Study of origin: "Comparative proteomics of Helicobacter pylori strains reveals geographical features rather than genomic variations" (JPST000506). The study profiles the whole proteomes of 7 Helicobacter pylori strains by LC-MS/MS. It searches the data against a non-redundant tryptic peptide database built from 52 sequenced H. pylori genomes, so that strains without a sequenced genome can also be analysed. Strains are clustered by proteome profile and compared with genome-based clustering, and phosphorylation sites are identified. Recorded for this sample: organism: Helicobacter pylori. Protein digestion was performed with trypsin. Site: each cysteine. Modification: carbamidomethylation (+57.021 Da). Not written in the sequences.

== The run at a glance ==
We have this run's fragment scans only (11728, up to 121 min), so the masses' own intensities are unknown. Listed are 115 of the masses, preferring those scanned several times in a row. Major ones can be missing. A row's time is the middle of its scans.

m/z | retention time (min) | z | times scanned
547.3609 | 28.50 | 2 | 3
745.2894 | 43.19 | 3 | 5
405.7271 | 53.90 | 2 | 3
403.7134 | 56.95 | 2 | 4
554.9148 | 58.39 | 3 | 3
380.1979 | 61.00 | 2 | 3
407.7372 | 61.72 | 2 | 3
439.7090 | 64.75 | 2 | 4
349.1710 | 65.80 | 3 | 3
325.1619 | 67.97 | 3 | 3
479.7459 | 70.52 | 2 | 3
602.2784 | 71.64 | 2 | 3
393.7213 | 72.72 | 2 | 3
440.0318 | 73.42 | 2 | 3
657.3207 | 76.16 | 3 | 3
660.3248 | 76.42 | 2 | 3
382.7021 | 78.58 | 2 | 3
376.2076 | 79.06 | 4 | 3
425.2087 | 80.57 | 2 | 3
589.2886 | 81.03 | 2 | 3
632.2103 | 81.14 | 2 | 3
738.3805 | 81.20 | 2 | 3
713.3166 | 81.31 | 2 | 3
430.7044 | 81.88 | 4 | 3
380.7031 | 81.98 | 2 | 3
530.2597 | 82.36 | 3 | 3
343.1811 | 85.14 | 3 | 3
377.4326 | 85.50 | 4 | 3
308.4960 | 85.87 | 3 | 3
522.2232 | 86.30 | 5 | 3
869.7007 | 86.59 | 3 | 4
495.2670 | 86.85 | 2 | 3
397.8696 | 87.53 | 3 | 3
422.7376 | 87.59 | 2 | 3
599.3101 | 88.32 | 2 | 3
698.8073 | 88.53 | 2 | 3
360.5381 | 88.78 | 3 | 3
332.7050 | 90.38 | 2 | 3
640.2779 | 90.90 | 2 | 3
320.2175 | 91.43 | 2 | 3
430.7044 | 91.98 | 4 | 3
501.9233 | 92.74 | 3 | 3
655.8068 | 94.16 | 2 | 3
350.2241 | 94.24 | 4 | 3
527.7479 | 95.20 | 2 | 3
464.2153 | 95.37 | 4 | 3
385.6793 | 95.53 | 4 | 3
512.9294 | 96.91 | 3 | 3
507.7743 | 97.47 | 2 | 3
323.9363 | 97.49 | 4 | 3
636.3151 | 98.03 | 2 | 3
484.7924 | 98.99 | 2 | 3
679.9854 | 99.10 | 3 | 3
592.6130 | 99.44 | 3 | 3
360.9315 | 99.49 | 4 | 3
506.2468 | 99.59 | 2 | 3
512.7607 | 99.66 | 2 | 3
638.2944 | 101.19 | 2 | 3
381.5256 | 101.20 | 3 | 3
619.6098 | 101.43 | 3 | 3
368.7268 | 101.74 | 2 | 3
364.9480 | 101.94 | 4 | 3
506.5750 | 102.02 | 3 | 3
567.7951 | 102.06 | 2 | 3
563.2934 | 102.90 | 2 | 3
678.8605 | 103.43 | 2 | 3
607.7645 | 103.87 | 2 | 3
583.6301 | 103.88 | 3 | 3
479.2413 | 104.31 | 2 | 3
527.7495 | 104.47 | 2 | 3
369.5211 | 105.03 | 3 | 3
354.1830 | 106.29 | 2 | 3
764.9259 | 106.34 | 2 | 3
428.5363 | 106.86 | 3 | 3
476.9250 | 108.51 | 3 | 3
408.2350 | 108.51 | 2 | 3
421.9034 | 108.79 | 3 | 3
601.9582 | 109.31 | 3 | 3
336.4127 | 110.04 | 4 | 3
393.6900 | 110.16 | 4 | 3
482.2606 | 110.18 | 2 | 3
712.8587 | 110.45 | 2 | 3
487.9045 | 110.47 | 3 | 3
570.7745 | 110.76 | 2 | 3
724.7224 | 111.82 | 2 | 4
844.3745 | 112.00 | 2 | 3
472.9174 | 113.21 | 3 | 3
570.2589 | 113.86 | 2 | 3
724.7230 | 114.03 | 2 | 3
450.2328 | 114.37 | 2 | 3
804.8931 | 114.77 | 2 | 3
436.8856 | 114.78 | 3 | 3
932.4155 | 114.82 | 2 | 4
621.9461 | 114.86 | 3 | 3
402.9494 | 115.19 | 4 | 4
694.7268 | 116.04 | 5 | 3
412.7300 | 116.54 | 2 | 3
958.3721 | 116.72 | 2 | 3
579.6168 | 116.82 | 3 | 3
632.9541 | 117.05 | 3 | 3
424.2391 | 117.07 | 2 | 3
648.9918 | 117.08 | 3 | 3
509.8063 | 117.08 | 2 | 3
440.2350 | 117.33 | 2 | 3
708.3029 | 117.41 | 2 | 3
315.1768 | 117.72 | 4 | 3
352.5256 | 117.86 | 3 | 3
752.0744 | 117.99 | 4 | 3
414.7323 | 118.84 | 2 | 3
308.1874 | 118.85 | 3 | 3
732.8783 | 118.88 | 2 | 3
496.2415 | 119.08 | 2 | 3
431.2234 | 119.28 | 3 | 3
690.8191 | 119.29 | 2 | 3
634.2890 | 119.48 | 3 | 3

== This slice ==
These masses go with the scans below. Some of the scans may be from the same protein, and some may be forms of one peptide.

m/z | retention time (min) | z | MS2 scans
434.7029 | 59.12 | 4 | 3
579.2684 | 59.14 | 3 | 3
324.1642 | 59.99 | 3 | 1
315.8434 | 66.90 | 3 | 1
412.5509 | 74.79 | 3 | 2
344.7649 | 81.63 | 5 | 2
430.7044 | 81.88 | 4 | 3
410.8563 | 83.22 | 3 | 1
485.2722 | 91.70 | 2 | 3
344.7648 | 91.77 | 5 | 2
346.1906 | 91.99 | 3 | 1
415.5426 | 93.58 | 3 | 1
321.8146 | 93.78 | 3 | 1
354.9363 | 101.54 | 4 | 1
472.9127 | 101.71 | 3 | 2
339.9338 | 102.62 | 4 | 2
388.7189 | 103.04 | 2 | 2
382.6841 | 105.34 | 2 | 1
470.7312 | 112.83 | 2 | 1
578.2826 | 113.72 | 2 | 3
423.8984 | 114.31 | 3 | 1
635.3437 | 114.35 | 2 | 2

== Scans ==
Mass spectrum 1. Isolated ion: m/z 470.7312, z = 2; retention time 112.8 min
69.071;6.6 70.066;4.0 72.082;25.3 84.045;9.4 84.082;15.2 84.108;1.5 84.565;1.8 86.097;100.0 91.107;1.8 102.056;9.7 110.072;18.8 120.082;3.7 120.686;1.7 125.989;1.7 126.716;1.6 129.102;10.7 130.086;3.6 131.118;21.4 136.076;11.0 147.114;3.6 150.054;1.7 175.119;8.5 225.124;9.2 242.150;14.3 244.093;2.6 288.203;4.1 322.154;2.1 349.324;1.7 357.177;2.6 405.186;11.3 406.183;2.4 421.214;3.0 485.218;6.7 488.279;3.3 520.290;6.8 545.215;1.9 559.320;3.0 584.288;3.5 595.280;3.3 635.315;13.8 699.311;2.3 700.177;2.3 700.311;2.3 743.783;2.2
Sequence: IQDVYM(ox)R
Posterior probability: 99%
Next best: n/a
Source protein: Outer membrane protein assembly factor BamA (bamA, O25369)
Assigned peaks: immonium L/I (86.097) | immonium V (72.082) | b(2) (242.150) | y(5)-CH4SO (635.315) | y(6)-H2O++ (405.186) | immonium Y (136.076) | immonium Q-NH3 (84.045) | b(2)-NH3 (225.124) | y(1) (175.119) | y(4)-CH4SO (520.290) | y(3) (485.218) | y(4) (584.288) | QD internal (244.093) | b(3) (357.177) | y(5) (699.311) | y(2) (322.154)

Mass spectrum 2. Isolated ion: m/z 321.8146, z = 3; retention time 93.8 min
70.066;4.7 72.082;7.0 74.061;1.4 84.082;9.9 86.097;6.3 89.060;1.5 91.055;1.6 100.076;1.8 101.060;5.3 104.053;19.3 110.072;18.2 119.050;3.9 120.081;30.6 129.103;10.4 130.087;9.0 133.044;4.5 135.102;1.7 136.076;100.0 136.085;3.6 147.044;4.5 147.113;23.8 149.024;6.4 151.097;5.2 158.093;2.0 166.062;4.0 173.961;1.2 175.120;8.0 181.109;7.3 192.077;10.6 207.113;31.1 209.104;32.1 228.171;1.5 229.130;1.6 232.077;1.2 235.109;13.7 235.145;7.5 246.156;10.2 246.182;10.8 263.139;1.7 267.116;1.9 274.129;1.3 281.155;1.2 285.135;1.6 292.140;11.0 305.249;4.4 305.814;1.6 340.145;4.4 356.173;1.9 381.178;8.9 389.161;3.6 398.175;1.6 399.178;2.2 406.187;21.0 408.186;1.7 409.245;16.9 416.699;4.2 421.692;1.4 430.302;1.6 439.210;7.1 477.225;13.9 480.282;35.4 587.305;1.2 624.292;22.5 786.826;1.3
Sequence: MAHFACAR
Posterior probability: 99%
Next best: n/a
Source protein: a variant or close relative of Methionine--tRNA ligase (metG, P56127)
Assigned peaks: immonium F (120.081) | y(5) (624.292) | y(3) (406.187) | immonium M (104.053) | immonium H (110.072) | y(4) (477.225) | y(2) (246.156) | y(6)++ (381.178) | y(1) (175.120) | immonium C(cam) (133.044) | b(3) (340.145) | y(7)++ (416.699) | y(3)-NH3 (389.161) | y(1)-NH3 (158.093) | AHF internal (356.173) | y(7)-NH3++ (408.186) | y(2)-NH3 (229.130)

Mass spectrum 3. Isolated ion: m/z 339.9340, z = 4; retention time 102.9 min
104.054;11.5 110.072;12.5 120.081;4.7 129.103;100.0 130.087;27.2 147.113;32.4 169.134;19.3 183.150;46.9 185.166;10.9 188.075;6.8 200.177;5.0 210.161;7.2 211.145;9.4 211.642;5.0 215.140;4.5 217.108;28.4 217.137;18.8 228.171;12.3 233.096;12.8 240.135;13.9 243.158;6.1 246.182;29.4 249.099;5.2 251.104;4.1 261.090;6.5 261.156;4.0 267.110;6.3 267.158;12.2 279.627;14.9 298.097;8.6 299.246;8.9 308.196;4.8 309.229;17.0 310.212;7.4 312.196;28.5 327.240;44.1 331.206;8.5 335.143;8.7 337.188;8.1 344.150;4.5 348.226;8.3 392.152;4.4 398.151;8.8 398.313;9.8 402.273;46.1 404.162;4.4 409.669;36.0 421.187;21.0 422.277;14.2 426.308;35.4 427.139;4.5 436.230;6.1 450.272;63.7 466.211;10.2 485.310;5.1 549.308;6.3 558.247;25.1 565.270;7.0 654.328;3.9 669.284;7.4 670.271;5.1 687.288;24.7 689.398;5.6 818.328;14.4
Sequence: KVVVIMEHCNK
Posterior probability: 99%
Next best: n/a
Source protein: Succinyl-CoA:3-ketoacid coenzyme A transferase subunit B (F7218_07415, A0A7K1P2N7)
Assigned peaks: y(1)-H2O (129.103) | b(3) (327.240) | y(6)++ (409.669) | b(4) (426.308) | y(1) (147.113) | y(1)-NH3 (130.087) | y(4) (558.247) | y(5) (687.288) | y(3) (421.187) | b(3)-H2O (309.229) | y(4)++ (279.627) | y(6) (818.328) | ME-CO internal (233.096) | immonium H (110.072) | b(2) (228.171) | immonium M (104.054) | y(7)++ (466.211) | a(4) (398.313) | b(2)-NH3 (211.145) | a(3) (299.246) | MEH internal (398.151) | y(5)-H2O++ (335.143) | HC internal (298.097) | b(3)-NH3 (310.212) | y(5)-H2O (669.284) | b(2)-H2O (210.161) | ME internal (261.090) | EH internal (267.110) | EH-H2O internal (249.099) | a(2) (200.177) | EHC internal (427.139) | y(5)++ (344.150) | y(3)-NH3 (404.162) | y(2) (261.156)

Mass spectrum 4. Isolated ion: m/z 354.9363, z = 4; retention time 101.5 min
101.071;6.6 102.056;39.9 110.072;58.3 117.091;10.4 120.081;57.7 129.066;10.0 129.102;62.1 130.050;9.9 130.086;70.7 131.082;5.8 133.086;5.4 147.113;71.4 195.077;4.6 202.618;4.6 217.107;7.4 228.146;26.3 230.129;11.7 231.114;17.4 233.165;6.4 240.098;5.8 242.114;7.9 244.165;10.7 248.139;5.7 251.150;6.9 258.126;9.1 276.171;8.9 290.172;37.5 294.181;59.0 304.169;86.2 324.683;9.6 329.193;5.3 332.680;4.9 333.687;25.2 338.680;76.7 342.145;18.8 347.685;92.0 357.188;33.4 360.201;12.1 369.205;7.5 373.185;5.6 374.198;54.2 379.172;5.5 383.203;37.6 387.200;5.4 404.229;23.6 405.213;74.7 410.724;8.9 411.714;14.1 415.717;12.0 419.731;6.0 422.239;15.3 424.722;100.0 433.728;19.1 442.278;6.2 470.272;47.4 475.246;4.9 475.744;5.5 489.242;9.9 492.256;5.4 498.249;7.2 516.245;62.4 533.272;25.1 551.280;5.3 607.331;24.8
Sequence: RAEIHSATEQFK
Posterior probability: 99%
Next best: n/a
Source protein: a variant or close relative of NADH-quinone oxidoreductase subunit I (nuoI, Q9ZJV9)
Assigned peaks: b(8)-H2O++ (424.722) | b(6)++ (347.685) | b(5)++ (304.169) | b(6)-H2O++ (338.680) | y(3)-NH3 (405.213) | y(1) (147.113) | y(1)-NH3 (130.086) | y(1)-H2O (129.102) | y(2) (294.181) | immonium H (110.072) | immonium F (120.081) | b(7)-H2O++ (374.198) | b(4) (470.272) | immonium E (102.056) | b(7)++ (383.203) | b(3) (357.188) | b(2) (228.146) | y(4)-H2O (533.272) | b(5) (607.331) | y(3)-H2O (404.229) | b(8)++ (433.728) | y(3) (422.239) | b(9)-H2O++ (489.242) | y(2)-H2O (276.171) | b(9)++ (498.249) | IH internal (251.150) | immonium Q (101.071) | a(4) (442.278) | y(4) (551.280) | a(3) (329.193)

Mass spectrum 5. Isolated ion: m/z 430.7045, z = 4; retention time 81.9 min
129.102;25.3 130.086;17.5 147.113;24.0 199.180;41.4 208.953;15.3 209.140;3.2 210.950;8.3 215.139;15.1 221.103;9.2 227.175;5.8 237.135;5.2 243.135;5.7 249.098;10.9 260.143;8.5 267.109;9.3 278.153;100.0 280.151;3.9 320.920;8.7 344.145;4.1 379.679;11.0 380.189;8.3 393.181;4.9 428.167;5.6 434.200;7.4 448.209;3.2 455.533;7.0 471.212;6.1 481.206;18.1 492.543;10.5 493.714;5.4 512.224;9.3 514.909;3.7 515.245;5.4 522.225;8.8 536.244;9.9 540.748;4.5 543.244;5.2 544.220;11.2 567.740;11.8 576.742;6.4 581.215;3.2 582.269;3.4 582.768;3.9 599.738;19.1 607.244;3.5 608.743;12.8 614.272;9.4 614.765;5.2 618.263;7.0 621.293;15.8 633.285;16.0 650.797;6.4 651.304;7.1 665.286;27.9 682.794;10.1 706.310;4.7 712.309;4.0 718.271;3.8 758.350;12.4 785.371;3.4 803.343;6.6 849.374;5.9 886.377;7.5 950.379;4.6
Sequence: IIEHM(ox)NAHHVEDMK
Posterior probability: 99%
Next best: n/a
Source protein: Heme oxygenase HugZ (hugZ, O25087)
Assigned peaks: y(2) (278.153) | a(2) (199.180) | y(1)-H2O (129.102) | y(1) (147.113) | HVED internal (481.206) | y(1)-NH3 (130.086) | y(5) (621.293) | IE-CO internal (215.139) | y(6) (758.350) | y(6)++ (379.679) | EH-H2O internal (249.098) | y(11)++ (682.794) | y(13)+++ (536.244) | y(10)++ (614.272) | EH internal (267.109) | y(4) (522.225) | y(2)-H2O (260.143) | y(11)-CH4SO++ isotope (651.304) | y(11)+++ (455.533) | y(11)-CH4SO++ (650.797) | b(2) (227.175) | IE internal (243.135) | HV internal (237.135) | y(3) (393.181) | y(9)++ (540.748) | VED internal (344.145) | y(10)-CH4SO++ isotope (582.768) | y(10)-CH4SO++ (582.269) | HV-CO internal (209.140) | y(7)++ (448.209)

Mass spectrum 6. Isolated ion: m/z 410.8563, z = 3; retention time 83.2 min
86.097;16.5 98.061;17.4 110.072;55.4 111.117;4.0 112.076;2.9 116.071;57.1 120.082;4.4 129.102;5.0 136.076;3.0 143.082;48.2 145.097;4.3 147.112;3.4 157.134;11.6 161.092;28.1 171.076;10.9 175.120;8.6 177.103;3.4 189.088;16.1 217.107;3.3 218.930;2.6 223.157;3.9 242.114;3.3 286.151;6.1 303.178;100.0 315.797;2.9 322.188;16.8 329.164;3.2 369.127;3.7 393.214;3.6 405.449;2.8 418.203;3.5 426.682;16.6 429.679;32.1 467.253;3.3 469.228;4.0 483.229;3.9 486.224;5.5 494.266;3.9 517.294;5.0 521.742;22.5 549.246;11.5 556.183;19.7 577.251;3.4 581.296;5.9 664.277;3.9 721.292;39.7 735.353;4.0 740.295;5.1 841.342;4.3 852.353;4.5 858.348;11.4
Sequence: STALHGDMDQR
Posterior probability: 99%
Next best: n/a
Source protein: DEAD-box ATP-dependent RNA helicase RhpA (rhpA, O25029)
Assigned peaks: y(2) (303.178) | immonium H (110.072) | y(6) (721.292) | y(7)++ (429.679) | a(2) (161.092) | y(9)++ (521.742) | ALH internal (322.188) | immonium L/I (86.097) | b(2) (189.088) | y(4) (549.246) | y(7) (858.348) | b(2)-H2O (171.076) | y(1) (175.120) | y(2)-NH3 (286.151) | y(8)++ (486.224) | y(5) (664.277) | y(3) (418.203) | b(3)-H2O (242.114)

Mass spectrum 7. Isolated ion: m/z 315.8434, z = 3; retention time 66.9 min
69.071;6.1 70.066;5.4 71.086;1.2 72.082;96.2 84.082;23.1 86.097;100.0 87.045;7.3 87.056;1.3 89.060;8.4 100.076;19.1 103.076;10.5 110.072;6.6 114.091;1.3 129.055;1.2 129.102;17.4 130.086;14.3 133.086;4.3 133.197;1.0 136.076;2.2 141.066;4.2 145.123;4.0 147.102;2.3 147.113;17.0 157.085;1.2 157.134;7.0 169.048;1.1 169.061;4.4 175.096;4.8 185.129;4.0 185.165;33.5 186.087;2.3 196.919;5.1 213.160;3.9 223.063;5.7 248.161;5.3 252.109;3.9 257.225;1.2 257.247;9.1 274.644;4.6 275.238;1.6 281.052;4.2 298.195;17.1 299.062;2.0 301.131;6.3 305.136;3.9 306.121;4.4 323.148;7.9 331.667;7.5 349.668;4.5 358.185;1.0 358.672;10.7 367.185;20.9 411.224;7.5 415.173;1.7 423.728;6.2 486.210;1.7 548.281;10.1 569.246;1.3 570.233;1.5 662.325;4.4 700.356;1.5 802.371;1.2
Sequence: VIANHYTK
Posterior probability: 99%
Next best: n/a
Source protein: ATP F0F1 synthase subunit delta (B0X56_00680, A0ABD6QZ29)
Assigned peaks: immonium L/I (86.097) | immonium V (72.082) | a(2) (185.165) | immonium K-NH3 (84.082) | y(6)++ (367.185) | y(1)-H2O (129.102) | y(1) (147.113) | y(1)-NH3 (130.086) | y(6)-NH3++ (358.672) | y(4) (548.281) | ANH internal (323.148) | y(5)++ (331.667) | y(3) (411.224) | IA-CO internal (157.134) | immonium H (110.072) | HY internal (301.131) | y(7)++ (423.728) | y(2) (248.161) | y(4)++ (274.644) | y(5) (662.325) | IA internal (185.129) | NH internal (252.109) | b(2) (213.160) | AN internal (186.087) | immonium Y (136.076) | ANHY internal (486.210) | NHY internal (415.173) | immonium N (87.056)

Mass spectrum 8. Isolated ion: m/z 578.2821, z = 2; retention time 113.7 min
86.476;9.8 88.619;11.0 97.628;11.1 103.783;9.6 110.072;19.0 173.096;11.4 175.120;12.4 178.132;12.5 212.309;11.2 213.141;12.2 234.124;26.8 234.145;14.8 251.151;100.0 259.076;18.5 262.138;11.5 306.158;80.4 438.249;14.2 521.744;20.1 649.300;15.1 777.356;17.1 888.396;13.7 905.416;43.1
Sequence: LHQQLDDMR
Posterior probability: 99%
Next best: n/a
Source protein: Peptide deformylase (def, A0ABD7CC55)
Assigned peaks: b(2) (251.151) | y(2) (306.158) | y(7) (905.416) | y(8)++ (521.744) | immonium H (110.072) | y(6) (777.356) | y(5) (649.300) | y(7)-NH3 (888.396) | y(1) (175.120)

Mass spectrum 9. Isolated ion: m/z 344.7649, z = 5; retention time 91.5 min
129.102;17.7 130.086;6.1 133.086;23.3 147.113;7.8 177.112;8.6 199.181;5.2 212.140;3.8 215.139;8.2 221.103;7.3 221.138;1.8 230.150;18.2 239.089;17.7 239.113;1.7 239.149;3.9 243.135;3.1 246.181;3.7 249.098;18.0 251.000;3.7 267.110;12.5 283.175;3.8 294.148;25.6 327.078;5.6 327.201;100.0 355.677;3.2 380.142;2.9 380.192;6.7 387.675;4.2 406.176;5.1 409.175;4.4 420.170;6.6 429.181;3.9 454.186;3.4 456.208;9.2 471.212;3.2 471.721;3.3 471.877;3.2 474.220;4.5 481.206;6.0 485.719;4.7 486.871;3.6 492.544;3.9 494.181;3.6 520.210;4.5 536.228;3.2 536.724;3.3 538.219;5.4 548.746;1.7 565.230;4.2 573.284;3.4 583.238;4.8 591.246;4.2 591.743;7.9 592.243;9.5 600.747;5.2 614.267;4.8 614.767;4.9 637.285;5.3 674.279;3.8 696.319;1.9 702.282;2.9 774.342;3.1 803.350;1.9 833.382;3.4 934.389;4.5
Sequence: IIEHMNAHHVEDM(ox)K
Posterior probability: 99%
Next best: n/a
Source protein: Heme oxygenase HugZ (hugZ, O25087)
Assigned peaks: y(2) (294.148) | y(2)-CH4SO (230.150) | y(1)-H2O (129.102) | y(7)++ (456.208) | y(1) (147.113) | y(1)-NH3 (130.086) | y(4) (538.219) | y(5) (637.285) | a(2) (199.181) | y(10)++ isotope (614.767) | y(10)++ (614.267) | y(4)-CH4SO (474.220) | y(4)-H2O (520.210) | y(3) (409.175) | y(6)++ (387.675) | y(11)-NH3++ (674.279) | y(5)-CH4SO (573.284) | y(6)-CH4SO++ (355.677) | y(6) (774.342) | y(9)++ (548.746)

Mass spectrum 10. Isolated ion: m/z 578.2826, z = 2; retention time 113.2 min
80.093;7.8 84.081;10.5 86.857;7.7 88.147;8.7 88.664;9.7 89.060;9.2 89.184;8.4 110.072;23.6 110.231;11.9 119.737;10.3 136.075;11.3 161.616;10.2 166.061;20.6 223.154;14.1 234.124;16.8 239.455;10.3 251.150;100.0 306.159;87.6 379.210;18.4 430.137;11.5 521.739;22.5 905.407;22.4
The same precursor as scan 8. The peaks in common include that scan's b(2), y(2), y(7) and y(8)++.
Sequence: LHQQLDDMR
Posterior probability: 99%
Next best: n/a
Source protein: Peptide deformylase (def, A0ABD7CC55)
Assigned peaks: b(2) (251.150) | y(2) (306.159) | immonium H (110.072) | y(8)++ (521.739) | y(7) (905.407) | b(3) (379.210) | a(2) (223.154)

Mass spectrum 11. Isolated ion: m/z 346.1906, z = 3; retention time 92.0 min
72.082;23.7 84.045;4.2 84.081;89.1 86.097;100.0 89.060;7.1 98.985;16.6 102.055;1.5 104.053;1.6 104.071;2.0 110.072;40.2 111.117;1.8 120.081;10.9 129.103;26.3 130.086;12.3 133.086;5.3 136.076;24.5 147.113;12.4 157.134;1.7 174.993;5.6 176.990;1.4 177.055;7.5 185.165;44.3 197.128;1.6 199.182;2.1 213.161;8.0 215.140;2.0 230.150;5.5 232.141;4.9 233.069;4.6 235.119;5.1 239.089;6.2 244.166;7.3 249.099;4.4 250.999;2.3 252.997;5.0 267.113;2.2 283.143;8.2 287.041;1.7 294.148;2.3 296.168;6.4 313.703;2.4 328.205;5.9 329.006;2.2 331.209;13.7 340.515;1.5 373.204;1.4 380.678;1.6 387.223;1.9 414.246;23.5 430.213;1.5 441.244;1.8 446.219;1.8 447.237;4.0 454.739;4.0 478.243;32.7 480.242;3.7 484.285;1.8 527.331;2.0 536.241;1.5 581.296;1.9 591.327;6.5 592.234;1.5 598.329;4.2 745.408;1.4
Sequence: KYFNHSLK
Posterior probability: 95%
Next best: n/a
Source protein: Methionine--tRNA ligase (metG, P56127)
Assigned peaks: immonium L/I (86.097) | immonium K-NH3 (84.081) | immonium H (110.072) | y(1)-H2O (129.103) | immonium Y (136.076) | y(1) (147.113) | y(1)-NH3 (130.086) | immonium F (120.081) | y(5) (598.329) | y(7)++ (454.739) | y(5)-NH3 (581.296) | y(4) (484.285) | y(7)-NH3++ (446.219) | b(6)-NH3++ (380.678) | p-NH3+++ (340.515) | b(4)-NH3 (536.241) | y(6) (745.408) | y(6)++ (373.204)

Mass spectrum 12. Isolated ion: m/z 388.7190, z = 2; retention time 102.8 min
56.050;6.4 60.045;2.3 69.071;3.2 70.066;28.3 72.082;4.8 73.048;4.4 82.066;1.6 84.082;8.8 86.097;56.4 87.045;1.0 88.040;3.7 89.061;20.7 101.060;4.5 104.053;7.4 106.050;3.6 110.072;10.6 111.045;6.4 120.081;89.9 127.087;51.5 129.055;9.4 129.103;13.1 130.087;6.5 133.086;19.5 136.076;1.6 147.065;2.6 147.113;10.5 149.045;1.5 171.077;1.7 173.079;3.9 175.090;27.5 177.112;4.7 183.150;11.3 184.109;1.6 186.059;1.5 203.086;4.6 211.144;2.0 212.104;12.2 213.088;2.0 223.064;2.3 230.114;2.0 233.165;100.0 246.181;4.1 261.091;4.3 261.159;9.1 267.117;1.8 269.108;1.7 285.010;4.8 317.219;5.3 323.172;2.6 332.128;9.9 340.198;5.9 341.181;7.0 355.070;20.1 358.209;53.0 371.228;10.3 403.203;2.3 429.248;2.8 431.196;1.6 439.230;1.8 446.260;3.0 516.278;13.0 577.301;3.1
Sequence: FISAPNK
Posterior probability: 95%
Next best: n/a
Source protein: a variant or close relative of Fumarate hydratase class II (fumC, O25883)
Assigned peaks: a(2) (233.165) | immonium F (120.081) | immonium L/I (86.097) | y(3) (358.209) | immonium P (70.066) | y(1)-H2O (129.103) | b(5) (516.278) | PN internal (212.104) | y(1) (147.113) | b(2) (261.159) | immonium K-NH3 (84.082) | y(3)-NH3 (341.181) | y(1)-NH3 (130.087) | y(3)-H2O (340.198) | y(4) (429.248) | immonium S (60.045) | PN-CO internal (184.109)

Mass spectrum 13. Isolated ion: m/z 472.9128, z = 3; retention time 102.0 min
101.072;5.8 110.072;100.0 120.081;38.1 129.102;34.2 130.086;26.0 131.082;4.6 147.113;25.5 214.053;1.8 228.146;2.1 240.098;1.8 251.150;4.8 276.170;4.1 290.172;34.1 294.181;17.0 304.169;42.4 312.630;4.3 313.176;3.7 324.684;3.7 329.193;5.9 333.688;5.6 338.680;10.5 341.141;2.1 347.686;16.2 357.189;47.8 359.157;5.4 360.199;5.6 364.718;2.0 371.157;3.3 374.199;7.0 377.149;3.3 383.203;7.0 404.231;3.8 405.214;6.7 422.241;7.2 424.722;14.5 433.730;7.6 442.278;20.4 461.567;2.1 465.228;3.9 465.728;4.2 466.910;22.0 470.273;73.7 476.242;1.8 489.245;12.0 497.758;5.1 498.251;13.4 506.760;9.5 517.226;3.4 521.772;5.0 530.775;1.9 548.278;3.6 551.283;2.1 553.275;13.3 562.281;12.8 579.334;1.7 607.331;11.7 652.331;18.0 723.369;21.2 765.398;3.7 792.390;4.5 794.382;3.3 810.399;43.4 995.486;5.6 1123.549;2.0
The same neutral mass as scan 4, at another charge and at about the same time. The peaks in common include that scan's b(6)++, b(7)++, b(8)++, b(9)++, y(1), y(2), y(3) and y(4).
Sequence: RAEIHSATEQFK
Posterior probability: 99%
Next best: n/a
Source protein: a variant or close relative of NADH-quinone oxidoreductase subunit I (nuoI, Q9ZJV9)
Assigned peaks: immonium H (110.072) | b(4) (470.273) | b(3) (357.189) | y(7) (810.399) | b(5)++ (304.169) | immonium F (120.081) | y(1)-H2O (129.102) | y(1)-NH3 (130.086) | y(1) (147.113) | p-H2O+++ (466.910) | y(6) (723.369) | a(4) (442.278) | y(5) (652.331) | y(2) (294.181) | b(6)++ (347.686) | b(8)-H2O++ (424.722) | b(9)++ (498.251) | b(10)-H2O++ (553.275) | b(10)++ (562.281) | b(9)-H2O++ (489.245) | b(5) (607.331) | b(6)-H2O++ (338.680) | b(8)++ (433.730) | y(3) (422.241) | b(7)++ (383.203) | b(7)-H2O++ (374.199) | y(3)-NH3 (405.214) | a(3) (329.193) | immonium Q (101.072) | b(9) (995.486) | TEQ internal (359.157) | y(9)-H2O++ (521.772) | IH internal (251.150) | y(7)-H2O (792.390) | y(8)-H2O++ isotope (465.728) | y(2)-H2O (276.170) | y(8)-H2O++ (465.228) | y(3)-H2O (404.231) | b(7) (765.398) | y(4) (551.283) | b(2) (228.146) | b(10) (1123.549) | y(9)++ (530.775) | a(5) (579.334)

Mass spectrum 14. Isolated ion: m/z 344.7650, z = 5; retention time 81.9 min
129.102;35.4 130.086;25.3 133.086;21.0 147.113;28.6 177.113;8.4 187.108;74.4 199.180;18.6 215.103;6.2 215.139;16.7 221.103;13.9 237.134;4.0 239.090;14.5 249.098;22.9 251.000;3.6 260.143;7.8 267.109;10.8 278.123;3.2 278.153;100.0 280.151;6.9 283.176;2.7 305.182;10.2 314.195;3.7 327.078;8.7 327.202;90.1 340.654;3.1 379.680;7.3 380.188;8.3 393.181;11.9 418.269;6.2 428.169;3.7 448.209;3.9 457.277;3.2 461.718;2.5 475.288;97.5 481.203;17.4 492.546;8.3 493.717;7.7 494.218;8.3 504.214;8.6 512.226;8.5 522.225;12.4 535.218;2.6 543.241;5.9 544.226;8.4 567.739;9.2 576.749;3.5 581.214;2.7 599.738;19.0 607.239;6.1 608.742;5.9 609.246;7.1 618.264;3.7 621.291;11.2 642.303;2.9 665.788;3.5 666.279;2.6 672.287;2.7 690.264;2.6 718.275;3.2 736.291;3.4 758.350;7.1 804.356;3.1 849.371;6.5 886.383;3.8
Same neutral mass as scan 5, at another charge and at about the same time. The peaks in common include that scan's y(1), y(2), y(3), y(4), y(5), y(6), y(6)++ and y(7)++.
Sequence: IIEHM(ox)NAHHVEDMK
Posterior probability: 99%
Next best: n/a
Source protein: Heme oxygenase HugZ (hugZ, O25087)
Assigned peaks: y(2) (278.153) | y(1)-H2O (129.102) | y(1) (147.113) | y(1)-NH3 (130.086) | a(2) (199.180) | HVED internal (481.203) | y(4) (522.225) | y(3) (393.181) | y(5) (621.291) | y(4)-H2O (504.214) | y(2)-H2O (260.143) | y(6)++ (379.680) | y(6) (758.350) | y(7)++ (448.209)

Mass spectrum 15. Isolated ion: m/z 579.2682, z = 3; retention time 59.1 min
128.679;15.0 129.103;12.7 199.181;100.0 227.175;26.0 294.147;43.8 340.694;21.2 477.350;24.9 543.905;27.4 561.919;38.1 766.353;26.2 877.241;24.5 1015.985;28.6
Sequence: IIEHM(ox)NAHHVEDM(ox)K
Posterior probability: 60%
Next best: n/a
Source protein: Heme oxygenase HugZ (hugZ, O25087), if the peptide is right
Assigned peaks: a(2) (199.181) | y(2) (294.147) | b(2) (227.175) | y(1)-H2O (129.103)

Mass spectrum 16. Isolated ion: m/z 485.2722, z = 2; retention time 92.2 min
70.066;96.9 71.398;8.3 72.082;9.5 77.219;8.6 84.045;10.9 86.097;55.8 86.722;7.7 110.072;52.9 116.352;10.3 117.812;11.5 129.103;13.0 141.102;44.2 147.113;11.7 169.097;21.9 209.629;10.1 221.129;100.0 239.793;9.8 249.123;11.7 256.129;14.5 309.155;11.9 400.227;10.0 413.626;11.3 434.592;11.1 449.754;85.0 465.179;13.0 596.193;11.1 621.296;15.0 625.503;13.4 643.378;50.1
Sequence: APSAPLNTAK
Posterior probability: 98%
Next best: n/a
Source protein: Cell division protein FtsA (ftsA, O25629)
Assigned peaks: immonium P (70.066) | y(9)++ (449.754) | immonium L/I (86.097) | y(6) (643.378) | a(2) (141.102) | b(2) (169.097) | b(3) (256.129) | y(1)-H2O (129.103) | b(4)-H2O (309.155) | y(1) (147.113)

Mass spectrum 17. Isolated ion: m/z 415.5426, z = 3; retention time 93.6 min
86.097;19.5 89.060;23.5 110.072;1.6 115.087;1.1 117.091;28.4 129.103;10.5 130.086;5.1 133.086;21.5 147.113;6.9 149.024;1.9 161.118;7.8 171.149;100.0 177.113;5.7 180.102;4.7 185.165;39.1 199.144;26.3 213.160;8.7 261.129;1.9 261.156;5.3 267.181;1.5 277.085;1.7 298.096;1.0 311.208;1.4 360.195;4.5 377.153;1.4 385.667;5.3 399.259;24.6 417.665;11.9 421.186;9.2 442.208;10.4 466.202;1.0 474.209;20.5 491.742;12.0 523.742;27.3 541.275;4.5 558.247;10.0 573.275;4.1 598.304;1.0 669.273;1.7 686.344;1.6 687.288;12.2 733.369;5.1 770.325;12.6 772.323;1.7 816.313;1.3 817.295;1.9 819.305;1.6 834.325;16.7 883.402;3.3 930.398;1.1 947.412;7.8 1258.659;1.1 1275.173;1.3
Relative to scan 3, the neutral mass is about 112.10 Da lighter. The peaks in common include scan 3's y(1), y(2), y(3), y(4) and y(5).
Sequence: VVVIM(ox)EHCNK
Posterior probability: 99%
Next best: n/a
Source protein: Succinyl-CoA:3-ketoacid coenzyme A transferase subunit B (F7218_07415, A0A7K1P2N7)
Assigned peaks: a(2) (171.149) | VI-CO internal (185.165) | y(8)++ (523.742) | b(2) (199.144) | y(7)++ (474.209) | immonium L/I (86.097) | y(6) (834.325) | y(6)-CH4SO (770.325) | y(5) (687.288) | y(8)-CH4SO++ (491.742) | y(6)++ (417.665) | y(1)-H2O (129.103) | y(7)-CH4SO++ (442.208) | y(4) (558.247) | y(3) (421.186) | VI internal (213.160) | y(7) (947.412) | y(1) (147.113) | y(6)-CH4SO++ (385.667) | y(2) (261.156) | y(1)-NH3 (130.086) | VIM(ox) internal (360.195) | y(9)-CH4SO++ (541.275) | y(9)++ (573.275) | y(6)-NH3 (817.295) | IM(ox) internal (261.129) | M(ox)E internal (277.085) | y(5)-H2O (669.273) | immonium H (110.072) | y(6)-H2O (816.313) | HC internal (298.096)

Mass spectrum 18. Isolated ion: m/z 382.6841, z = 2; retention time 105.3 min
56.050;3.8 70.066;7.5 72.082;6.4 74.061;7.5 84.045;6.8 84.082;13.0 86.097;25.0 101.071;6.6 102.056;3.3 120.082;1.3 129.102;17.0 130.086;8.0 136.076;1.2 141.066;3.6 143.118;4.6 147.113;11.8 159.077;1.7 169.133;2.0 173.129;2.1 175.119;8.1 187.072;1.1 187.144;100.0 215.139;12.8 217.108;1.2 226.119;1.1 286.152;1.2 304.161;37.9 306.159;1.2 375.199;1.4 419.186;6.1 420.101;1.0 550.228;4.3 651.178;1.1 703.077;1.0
Sequence: unknown

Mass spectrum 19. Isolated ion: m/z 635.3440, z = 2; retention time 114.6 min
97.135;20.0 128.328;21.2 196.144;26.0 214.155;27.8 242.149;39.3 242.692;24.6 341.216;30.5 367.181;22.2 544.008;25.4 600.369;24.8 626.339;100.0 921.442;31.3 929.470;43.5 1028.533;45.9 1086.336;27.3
Sequence: QLVTTDNHITK
Posterior probability: 60%
Next best: n/a
Source protein: a variant or close relative of Ribonucleoside-diphosphate reductase subunit alpha (nrdA, P55982), if the peptide is right
Assigned peaks: p-H2O++ (626.339) | y(9) (1028.533) | y(8) (929.470) | b(2) (242.149) | b(3) (341.216) | a(2) (214.155)

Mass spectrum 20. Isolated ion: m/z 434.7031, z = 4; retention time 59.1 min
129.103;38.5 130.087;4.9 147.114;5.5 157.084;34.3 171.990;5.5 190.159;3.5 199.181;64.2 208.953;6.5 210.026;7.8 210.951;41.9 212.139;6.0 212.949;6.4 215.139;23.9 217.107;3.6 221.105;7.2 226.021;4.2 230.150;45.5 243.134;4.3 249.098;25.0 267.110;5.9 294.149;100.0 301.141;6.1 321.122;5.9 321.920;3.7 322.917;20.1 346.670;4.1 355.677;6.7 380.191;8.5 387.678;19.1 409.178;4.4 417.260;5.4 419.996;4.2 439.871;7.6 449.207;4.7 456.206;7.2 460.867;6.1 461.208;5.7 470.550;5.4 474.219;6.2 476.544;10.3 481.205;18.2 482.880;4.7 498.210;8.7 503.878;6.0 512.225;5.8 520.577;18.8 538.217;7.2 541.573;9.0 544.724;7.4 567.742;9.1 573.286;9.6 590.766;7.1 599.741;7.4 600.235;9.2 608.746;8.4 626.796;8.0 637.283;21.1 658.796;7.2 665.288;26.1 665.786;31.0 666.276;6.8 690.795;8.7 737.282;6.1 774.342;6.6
Relative to scan 5, this peptide measures about 15.99 Da heavier. The peaks in common include that scan's y(1). Shifted by that mass: that scan's y(2) to 294.149, y(3) to 409.178, y(4) to 538.217, y(5) to 637.283, y(6) to 774.342.
Sequence: IIEHM(ox)NAHHVEDM(ox)K
Posterior probability: 99%
Next best: n/a
Source protein: Heme oxygenase HugZ (hugZ, O25087)
Assigned peaks: y(2) (294.149) | a(2) (199.181) | y(2)-CH4SO (230.150) | y(1)-H2O (129.103) | y(5) (637.283) | y(6)++ (387.678) | HVED internal (481.205) | y(5)-CH4SO (573.286) | y(13)+++ (541.573) | y(11)++ (690.795) | IEH internal (380.191) | y(11)-CH4SO++ (658.796) | y(7)++ (456.206) | y(4) (538.217) | y(6)-CH4SO++ (355.677) | y(6) (774.342) | y(4)-CH4SO (474.219) | y(11)+++ (460.867) | y(12)+++ (503.878) | y(1) (147.114) | y(1)-NH3 (130.087) | y(3) (409.178)

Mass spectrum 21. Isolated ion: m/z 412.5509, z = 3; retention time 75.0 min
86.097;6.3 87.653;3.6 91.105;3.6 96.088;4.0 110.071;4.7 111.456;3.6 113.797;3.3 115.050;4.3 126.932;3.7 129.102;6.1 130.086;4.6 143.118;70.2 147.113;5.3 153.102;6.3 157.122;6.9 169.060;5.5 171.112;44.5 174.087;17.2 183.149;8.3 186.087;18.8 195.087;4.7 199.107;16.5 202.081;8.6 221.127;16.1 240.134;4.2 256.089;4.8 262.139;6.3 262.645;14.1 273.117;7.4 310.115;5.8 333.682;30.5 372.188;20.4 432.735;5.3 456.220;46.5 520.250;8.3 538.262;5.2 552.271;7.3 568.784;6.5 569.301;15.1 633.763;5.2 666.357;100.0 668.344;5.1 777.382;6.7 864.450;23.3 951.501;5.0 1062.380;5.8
Sequence: VANSPTPIGHDK
Posterior probability: 99%
Next best: n/a
Source protein: DUF342 domain-containing protein (HPATCC43504_01073, A0AAD1DD25)
Assigned peaks: y(6) (666.357) | a(2) (143.118) | y(4) (456.220) | b(2) (171.112) | y(6)++ (333.682) | y(8) (864.450) | b(4) (372.188) | AN internal (186.087) | NS-CO internal (174.087) | PT internal (199.107) | y(5) (569.301) | NS internal (202.081) | PIGHD internal (520.250) | ANS internal (273.117) | b(6)-H2O (552.271) | y(11)++ (568.784) | b(2)-H2O (153.102) | immonium L/I (86.097) | y(2) (262.139) | y(1)-H2O (129.102) | GHD internal (310.115) | y(1) (147.113) | y(8)++ (432.735) | y(9) (951.501) | immonium H (110.071) | GH internal (195.087) | y(1)-NH3 (130.086)

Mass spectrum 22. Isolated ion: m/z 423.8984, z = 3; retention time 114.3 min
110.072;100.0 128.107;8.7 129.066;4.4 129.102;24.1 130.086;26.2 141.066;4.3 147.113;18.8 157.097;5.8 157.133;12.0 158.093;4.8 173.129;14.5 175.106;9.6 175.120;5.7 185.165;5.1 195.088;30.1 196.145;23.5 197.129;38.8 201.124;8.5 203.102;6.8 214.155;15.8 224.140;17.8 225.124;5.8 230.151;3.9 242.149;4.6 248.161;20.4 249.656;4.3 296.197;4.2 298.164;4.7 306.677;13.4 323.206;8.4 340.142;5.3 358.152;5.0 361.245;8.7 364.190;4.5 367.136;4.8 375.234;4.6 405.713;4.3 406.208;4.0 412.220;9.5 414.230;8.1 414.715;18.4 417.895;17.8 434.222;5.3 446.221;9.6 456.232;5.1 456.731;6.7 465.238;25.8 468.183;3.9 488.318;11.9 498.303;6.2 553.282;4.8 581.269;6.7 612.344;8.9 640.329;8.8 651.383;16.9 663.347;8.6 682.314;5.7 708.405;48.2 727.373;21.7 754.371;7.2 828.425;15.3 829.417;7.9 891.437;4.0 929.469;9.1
Sequence: QLVTTDNHITK
Posterior probability: 99%
Next best: n/a
Source protein: a variant or close relative of Ribonucleoside-diphosphate reductase subunit alpha (nrdA, P55982)
Assigned peaks: immonium H (110.072) | y(1)-NH3 (130.086) | y(8)++ (465.238) | y(1)-H2O (129.102) | y(6) (727.373) | y(2) (248.161) | y(1) (147.113) | y(7)++ (414.715) | p-H2O+++ (417.895) | b(2)-H2O (224.140) | a(2) (214.155) | y(7) (828.425) | VT-CO internal (173.129) | y(5)++ (306.677) | TT-CO internal (175.106) | b(8)-H2O++ (446.221) | y(8) (929.469) | y(5) (612.344) | b(6)-H2O (640.329) | y(3) (361.245) | VT internal (201.124) | b(3)-H2O (323.206) | b(7)-H2O (754.371) | TT internal (203.102) | y(4) (498.303) | b(2)-NH3 (225.124) | y(8)-H2O++ (456.232) | DNH internal (367.136) | b(10)-H2O++ (553.282) | y(5)-NH3++ (298.164) | b(2) (242.149) | y(6)++ (364.190) | y(4)++ (249.656) | y(7)-H2O++ (405.713) | b(8)-H2O (891.437) | TDNH internal (468.183) | y(2)-H2O (230.151)
Likely co-fragmented peptide: HGYILSR, charge 2, m/z 423.24; its peaks: y(1) (175.120) | b(2) (195.088) | b(3) (358.152) | y(3) (375.234) | y(4) (488.318) | y(5) (651.383) | y(6) (708.405)

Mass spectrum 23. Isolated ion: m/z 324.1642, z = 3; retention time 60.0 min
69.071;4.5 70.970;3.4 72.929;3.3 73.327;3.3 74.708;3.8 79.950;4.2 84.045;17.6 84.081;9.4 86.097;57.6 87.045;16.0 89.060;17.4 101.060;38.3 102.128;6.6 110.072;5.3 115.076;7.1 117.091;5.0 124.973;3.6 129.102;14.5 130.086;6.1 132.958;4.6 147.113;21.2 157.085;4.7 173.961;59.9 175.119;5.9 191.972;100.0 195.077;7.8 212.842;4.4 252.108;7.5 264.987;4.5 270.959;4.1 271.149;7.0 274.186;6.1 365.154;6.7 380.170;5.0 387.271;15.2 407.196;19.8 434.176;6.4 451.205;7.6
Sequence: NHQAIMEK
Posterior probability: 95%
Next best: n/a
Source protein: DUF342 domain-containing protein (HPATCC43504_01073, A0AAD1DD25)
Assigned peaks: immonium L/I (86.097) | y(1) (147.113) | y(3) (407.196) | immonium E-H2O (84.045) | y(1)-H2O (129.102) | immonium K-NH3 (84.081) | b(4) (451.205) | b(2) (252.108) | b(4)-NH3 (434.176) | y(1)-NH3 (130.086) | immonium H (110.072) | b(3) (380.170)

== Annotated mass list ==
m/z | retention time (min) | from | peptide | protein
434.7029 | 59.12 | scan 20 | IIEHM(ox)NAHHVEDM(ox)K | hugZ
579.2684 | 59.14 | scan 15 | IIEHM(ox)NAHHVEDM(ox)K (uncertain) | hugZ, if the peptide is right
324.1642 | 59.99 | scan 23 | NHQAIMEK | DUF342 domain-containing protein (A0AAD1DD25)
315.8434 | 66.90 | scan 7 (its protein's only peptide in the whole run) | VIANHYTK | ATP F0F1 synthase subunit delta (A0ABD6QZ29) (rests on one peptide)
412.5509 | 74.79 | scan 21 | VANSPTPIGHDK | DUF342 domain-containing protein (A0AAD1DD25)
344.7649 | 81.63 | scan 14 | IIEHM(ox)NAHHVEDMK | hugZ
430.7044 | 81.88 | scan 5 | IIEHM(ox)NAHHVEDMK | hugZ
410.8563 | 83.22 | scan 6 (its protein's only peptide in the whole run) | STALHGDMDQR | rhpA (rests on one peptide)
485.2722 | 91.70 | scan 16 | APSAPLNTAK | ftsA
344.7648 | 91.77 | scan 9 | IIEHMNAHHVEDM(ox)K | hugZ
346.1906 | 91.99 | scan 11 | KYFNHSLK | metG
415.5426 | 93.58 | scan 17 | VVVIM(ox)EHCNK | Succinyl-CoA:3-ketoacid coenzyme A transferase subunit B (A0A7K1P2N7)
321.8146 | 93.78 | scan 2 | MAHFACAR | a variant or close relative of metG
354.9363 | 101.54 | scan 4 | RAEIHSATEQFK | a variant or close relative of nuoI
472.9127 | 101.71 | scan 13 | RAEIHSATEQFK | a variant or close relative of nuoI
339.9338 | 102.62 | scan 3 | KVVVIMEHCNK | Succinyl-CoA:3-ketoacid coenzyme A transferase subunit B (A0A7K1P2N7)
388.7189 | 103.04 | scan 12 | FISAPNK | a variant or close relative of fumC
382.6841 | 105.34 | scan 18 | not assigned | -
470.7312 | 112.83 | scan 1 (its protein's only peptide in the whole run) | IQDVYM(ox)R | bamA (rests on one peptide)
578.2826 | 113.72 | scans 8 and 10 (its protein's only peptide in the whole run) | LHQQLDDMR | def (rests on one peptide)
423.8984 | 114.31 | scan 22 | QLVTTDNHITK | a variant or close relative of nrdA
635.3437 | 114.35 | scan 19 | QLVTTDNHITK (uncertain) | a variant or close relative of nrdA, if the peptide is right

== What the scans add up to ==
- Scans 2 and 11: 2 peptides of Methionine--tRNA ligase (metG, P56127) or of its close relatives.
- Scans 3 and 17: 2 peptides of Succinyl-CoA:3-ketoacid coenzyme A transferase subunit B (F7218_07415, A0A7K1P2N7). These scans cover residues 134-144 of its 207 residues.
- Scans 21 and 23: 2 peptides of DUF342 domain-containing protein (HPATCC43504_01073, A0AAD1DD25). These scans cover residues 245-256 and 489-496 of its 614 residues.